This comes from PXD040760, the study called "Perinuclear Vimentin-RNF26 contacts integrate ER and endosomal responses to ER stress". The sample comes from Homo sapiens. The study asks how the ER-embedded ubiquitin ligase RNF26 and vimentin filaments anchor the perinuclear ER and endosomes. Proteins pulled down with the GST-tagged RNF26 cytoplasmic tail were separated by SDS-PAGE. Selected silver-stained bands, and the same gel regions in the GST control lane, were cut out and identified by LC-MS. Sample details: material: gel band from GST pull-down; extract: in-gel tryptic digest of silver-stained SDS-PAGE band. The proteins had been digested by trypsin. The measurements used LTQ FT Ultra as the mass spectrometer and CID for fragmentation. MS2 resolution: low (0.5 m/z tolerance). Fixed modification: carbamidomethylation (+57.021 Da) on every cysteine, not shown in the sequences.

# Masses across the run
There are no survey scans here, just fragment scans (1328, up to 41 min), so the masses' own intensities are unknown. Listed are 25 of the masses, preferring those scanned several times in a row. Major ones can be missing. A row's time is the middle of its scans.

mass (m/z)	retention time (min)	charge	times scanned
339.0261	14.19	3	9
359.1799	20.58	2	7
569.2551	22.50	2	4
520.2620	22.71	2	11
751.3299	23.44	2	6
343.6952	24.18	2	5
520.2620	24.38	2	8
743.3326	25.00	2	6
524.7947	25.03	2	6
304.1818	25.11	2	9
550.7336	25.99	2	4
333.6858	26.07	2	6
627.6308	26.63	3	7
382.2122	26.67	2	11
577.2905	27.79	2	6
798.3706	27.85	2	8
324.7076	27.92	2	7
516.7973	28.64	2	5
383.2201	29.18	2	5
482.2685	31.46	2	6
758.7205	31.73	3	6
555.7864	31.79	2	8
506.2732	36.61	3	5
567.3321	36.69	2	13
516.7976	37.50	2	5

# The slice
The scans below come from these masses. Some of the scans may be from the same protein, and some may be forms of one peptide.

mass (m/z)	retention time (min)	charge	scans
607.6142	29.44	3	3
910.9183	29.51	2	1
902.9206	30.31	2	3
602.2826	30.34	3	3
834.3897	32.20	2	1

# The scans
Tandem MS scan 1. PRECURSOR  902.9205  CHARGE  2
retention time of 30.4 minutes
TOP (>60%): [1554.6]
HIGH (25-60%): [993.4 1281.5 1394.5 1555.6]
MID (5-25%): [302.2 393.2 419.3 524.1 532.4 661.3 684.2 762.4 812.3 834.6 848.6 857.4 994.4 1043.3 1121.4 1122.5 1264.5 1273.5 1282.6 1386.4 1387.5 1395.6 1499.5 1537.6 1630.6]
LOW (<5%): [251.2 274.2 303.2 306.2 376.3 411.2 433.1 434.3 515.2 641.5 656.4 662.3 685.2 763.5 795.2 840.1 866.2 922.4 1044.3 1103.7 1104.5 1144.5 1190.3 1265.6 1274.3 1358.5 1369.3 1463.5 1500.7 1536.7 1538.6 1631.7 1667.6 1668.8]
Candidate: HLCLCQACTEILMR, 0.99
Protein: E3 ubiquitin-protein ligase RNF26 (RNF26, Q9BY78)
Peak identities: 1554.6: y12+; 1394.5: y11+; 1281.5: y10+; 1555.6: y12+ M+1; 993.4: y8+; 1121.4: y9+; 1395.6: y11+ M+1; 1282.6: y10+ M+1; 994.4: y8+ M+1; 532.4: y4+; 762.4: y6+; 1537.6: y12-NH3+; 419.3: y3+; 1386.4: b11+; 812.3: b6+; 1122.5: y9+ M+1; 684.2: b5+; 1273.5: b10+; 1630.6: b13+; 1043.3: b8+; 1499.5: b12+; 524.1: b4+; 1387.5: b11+ M+1; 393.2: b3-H2O+; 661.3: y5+; 1264.5: y10-NH3+; 1536.7: y12-H2O+; 1104.5: y9-NH3+; 1538.6: y12-NH3+ M+1; 1667.6: y13+; 922.4: y7+; 1631.7: b13+ M+1; 866.2: b7-NH3+; 306.2: y2+; 411.2: b3+; 1274.3: b10+ M+1; 1500.7: b12+ M+1; 1144.5: b9+; 1265.6: y10-NH3+ M+1; 251.2: b2+; 1358.5: a11+; 1044.3: b8+ M+1; 763.5: y6+ M+1; 795.2: b6-NH3+; 685.2: b5+ M+1; 515.2: y4-NH3+; 662.3: y5+ M+1

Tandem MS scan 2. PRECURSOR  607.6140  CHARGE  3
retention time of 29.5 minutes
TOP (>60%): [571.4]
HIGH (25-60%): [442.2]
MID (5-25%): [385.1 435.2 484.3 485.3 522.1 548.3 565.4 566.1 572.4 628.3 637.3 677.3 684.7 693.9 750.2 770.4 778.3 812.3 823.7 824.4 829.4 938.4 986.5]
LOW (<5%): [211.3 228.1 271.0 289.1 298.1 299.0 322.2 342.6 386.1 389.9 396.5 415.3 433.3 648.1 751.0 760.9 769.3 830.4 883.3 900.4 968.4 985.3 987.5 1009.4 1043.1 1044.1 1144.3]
Compared with scan 1, the neutral mass is about 15.99 Da heavier. Recurring here: that scan's b6+. Shifted by that mass: scan 1's y2+ to 322.2, y3+ to 435.2, y4+ to 548.3, y5+ to 677.3, y6+ to 778.3.
Candidate: HLCLCQACTEILM[Oxidation]R, 0.99
Protein: E3 ubiquitin-protein ligase RNF26 (RNF26, Q9BY78)
Peak identities: 442.2: b7++; 693.9: b11++; 750.2: b12++; 435.2: y3+; 548.3: y4+; 823.7: b13++; 778.3: y6+; 637.3: b10++; 522.1: b8++; 812.3: b6+; 628.3: b10-H2O++; 677.3: y5+; 938.4: y7+; 883.3: b7+; 322.2: y2+; 1009.4: y8+

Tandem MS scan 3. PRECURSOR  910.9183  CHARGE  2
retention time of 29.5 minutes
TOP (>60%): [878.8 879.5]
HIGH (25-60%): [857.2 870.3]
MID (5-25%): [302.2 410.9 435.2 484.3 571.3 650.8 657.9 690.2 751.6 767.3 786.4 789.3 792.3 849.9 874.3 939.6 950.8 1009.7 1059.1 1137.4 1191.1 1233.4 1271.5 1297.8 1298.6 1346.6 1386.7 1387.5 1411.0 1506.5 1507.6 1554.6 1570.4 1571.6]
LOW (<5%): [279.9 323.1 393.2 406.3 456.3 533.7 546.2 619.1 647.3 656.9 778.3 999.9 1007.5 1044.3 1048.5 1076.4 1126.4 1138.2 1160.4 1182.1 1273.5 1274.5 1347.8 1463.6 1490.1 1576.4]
Relative to scan 1, this peptide measures about 16.00 Da heavier. The peaks in common include that scan's b3+, b10+ and b11+. Moved by the same mass: that scan's y3+ to 435.2, y6+ to 778.3, y9+ to 1137.4, y10+ to 1297.8, y12+ to 1570.4.
Candidate: HLCLCQACTEILM[Oxidation]R, 0.90
Protein: E3 ubiquitin-protein ligase RNF26 (RNF26, Q9BY78)
Peak identities: 1297.8: y10+; 1570.4: y12+; 410.9: b3+; 435.2: y3+; 1137.4: y9+; 1386.7: b11+; 778.3: y6+; 393.2: b3-H2O+; 1126.4: b9-H2O+; 1273.5: b10+

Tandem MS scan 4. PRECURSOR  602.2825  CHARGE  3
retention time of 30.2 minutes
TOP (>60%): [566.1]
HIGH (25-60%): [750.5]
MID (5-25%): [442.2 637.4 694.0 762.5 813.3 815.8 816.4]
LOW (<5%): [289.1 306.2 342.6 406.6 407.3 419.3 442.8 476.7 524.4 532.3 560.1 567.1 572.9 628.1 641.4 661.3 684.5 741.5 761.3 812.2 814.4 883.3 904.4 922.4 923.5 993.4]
The same neutral mass as scan 1, in a different charge state and at about the same time. The peaks in common include that scan's b6+, y2+, y3+, y4+, y5+, y6+, y7+ and y8+.
Candidate: HLCLCQACTEILMR, 0.99
Protein: E3 ubiquitin-protein ligase RNF26 (RNF26, Q9BY78)
Peak identities: 750.5: b12++; 442.2: b7++; 694.0: b11++; 815.8: b13++; 637.4: b10++; 762.5: y6+; 419.3: y3+; 572.9: b9++; 661.3: y5+; 532.3: y4+; 306.2: y2+; 922.4: y7+; 812.2: b6+; 684.5: b5+; 524.4: b4+; 883.3: b7+; 923.5: y7+ M+1; 993.4: y8+

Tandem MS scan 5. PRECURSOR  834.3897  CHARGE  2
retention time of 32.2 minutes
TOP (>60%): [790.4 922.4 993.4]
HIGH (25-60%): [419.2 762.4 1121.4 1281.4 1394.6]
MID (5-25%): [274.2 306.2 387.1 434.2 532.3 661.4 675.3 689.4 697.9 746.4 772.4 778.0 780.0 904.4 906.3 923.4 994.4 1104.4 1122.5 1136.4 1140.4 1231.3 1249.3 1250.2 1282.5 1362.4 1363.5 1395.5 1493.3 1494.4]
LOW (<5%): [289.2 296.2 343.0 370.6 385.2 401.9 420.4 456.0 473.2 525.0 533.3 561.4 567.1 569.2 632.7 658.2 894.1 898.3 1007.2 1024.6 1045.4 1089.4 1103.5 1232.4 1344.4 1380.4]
Relative to scan 4, the neutral mass is about 137.06 Da lighter. Shared peaks include that scan's y2+, y3+, y4+, y5+, y6+, y7+ and y8+. Moved by the same mass: scan 4's b4+ to 387.1 (b3+ here), b6+ to 675.3 (b5+ here), b7+ to 746.4 (b6+ here).
Candidate: LCLCQACTEILMR, 0.99
Protein: E3 ubiquitin-protein ligase RNF26 (RNF26, Q9BY78)
Peak identities: 993.4: y8+; 922.4: y7+; 1281.4: y10+; 1121.4: y9+; 1394.6: y11+; 762.4: y6+; 419.2: y3+; 532.3: y4+; 1249.3: b10+; 697.9: y11++; 746.4: b6+; 994.4: y8+ M+1; 661.4: y5+; 1282.5: y10+ M+1; 1362.4: b11+; 306.2: y2+; 1395.5: y11+ M+1; 778.0: y12++; 923.4: y7+ M+1; 1104.4: y9-NH3+; 1122.5: y9+ M+1; 1250.2: b10+ M+1; 274.2: b2+; 675.3: b5+; 1136.4: b9+; 387.1: b3+; 1363.5: b11+ M+1; 904.4: y7-H2O+; 906.3: b7+; 1103.5: y9-H2O+; 658.2: b5-NH3+; 533.3: y4+ M+1; 561.4: y9++; 1007.2: b8+; 420.4: y3+ M+1

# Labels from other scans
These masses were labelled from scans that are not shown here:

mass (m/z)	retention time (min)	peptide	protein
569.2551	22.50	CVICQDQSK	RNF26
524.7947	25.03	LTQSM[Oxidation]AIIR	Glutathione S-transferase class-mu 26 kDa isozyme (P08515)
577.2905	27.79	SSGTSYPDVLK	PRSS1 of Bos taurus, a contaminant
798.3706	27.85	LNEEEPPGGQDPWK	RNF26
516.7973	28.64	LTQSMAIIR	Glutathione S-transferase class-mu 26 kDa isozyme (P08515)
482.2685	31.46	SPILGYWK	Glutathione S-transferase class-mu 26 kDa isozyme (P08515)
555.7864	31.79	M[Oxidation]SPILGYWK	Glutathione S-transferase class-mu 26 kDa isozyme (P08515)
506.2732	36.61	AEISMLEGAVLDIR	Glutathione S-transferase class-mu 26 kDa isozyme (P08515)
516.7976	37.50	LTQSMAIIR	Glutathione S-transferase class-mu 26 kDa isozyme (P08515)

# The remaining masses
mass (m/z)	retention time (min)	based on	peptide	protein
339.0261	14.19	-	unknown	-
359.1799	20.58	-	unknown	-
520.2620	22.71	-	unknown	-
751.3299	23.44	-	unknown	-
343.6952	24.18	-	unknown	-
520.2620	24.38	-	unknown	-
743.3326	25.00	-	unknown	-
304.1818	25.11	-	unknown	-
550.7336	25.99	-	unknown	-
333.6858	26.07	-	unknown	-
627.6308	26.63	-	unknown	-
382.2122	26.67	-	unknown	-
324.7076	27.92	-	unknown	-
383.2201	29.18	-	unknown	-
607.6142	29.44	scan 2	HLCLCQACTEILM[Oxidation]R	RNF26
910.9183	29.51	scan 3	HLCLCQACTEILM[Oxidation]R	RNF26
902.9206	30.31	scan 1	HLCLCQACTEILMR	RNF26
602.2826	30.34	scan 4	HLCLCQACTEILMR	RNF26
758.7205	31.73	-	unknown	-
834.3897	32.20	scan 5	LCLCQACTEILMR	RNF26
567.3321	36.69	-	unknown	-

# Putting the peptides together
- Scans 1, 2, 3, 4 and 5: 2 peptides of E3 ubiquitin-protein ligase RNF26 (RNF26, Q9BY78). These scans cover residues 397-410 of its 433 residues.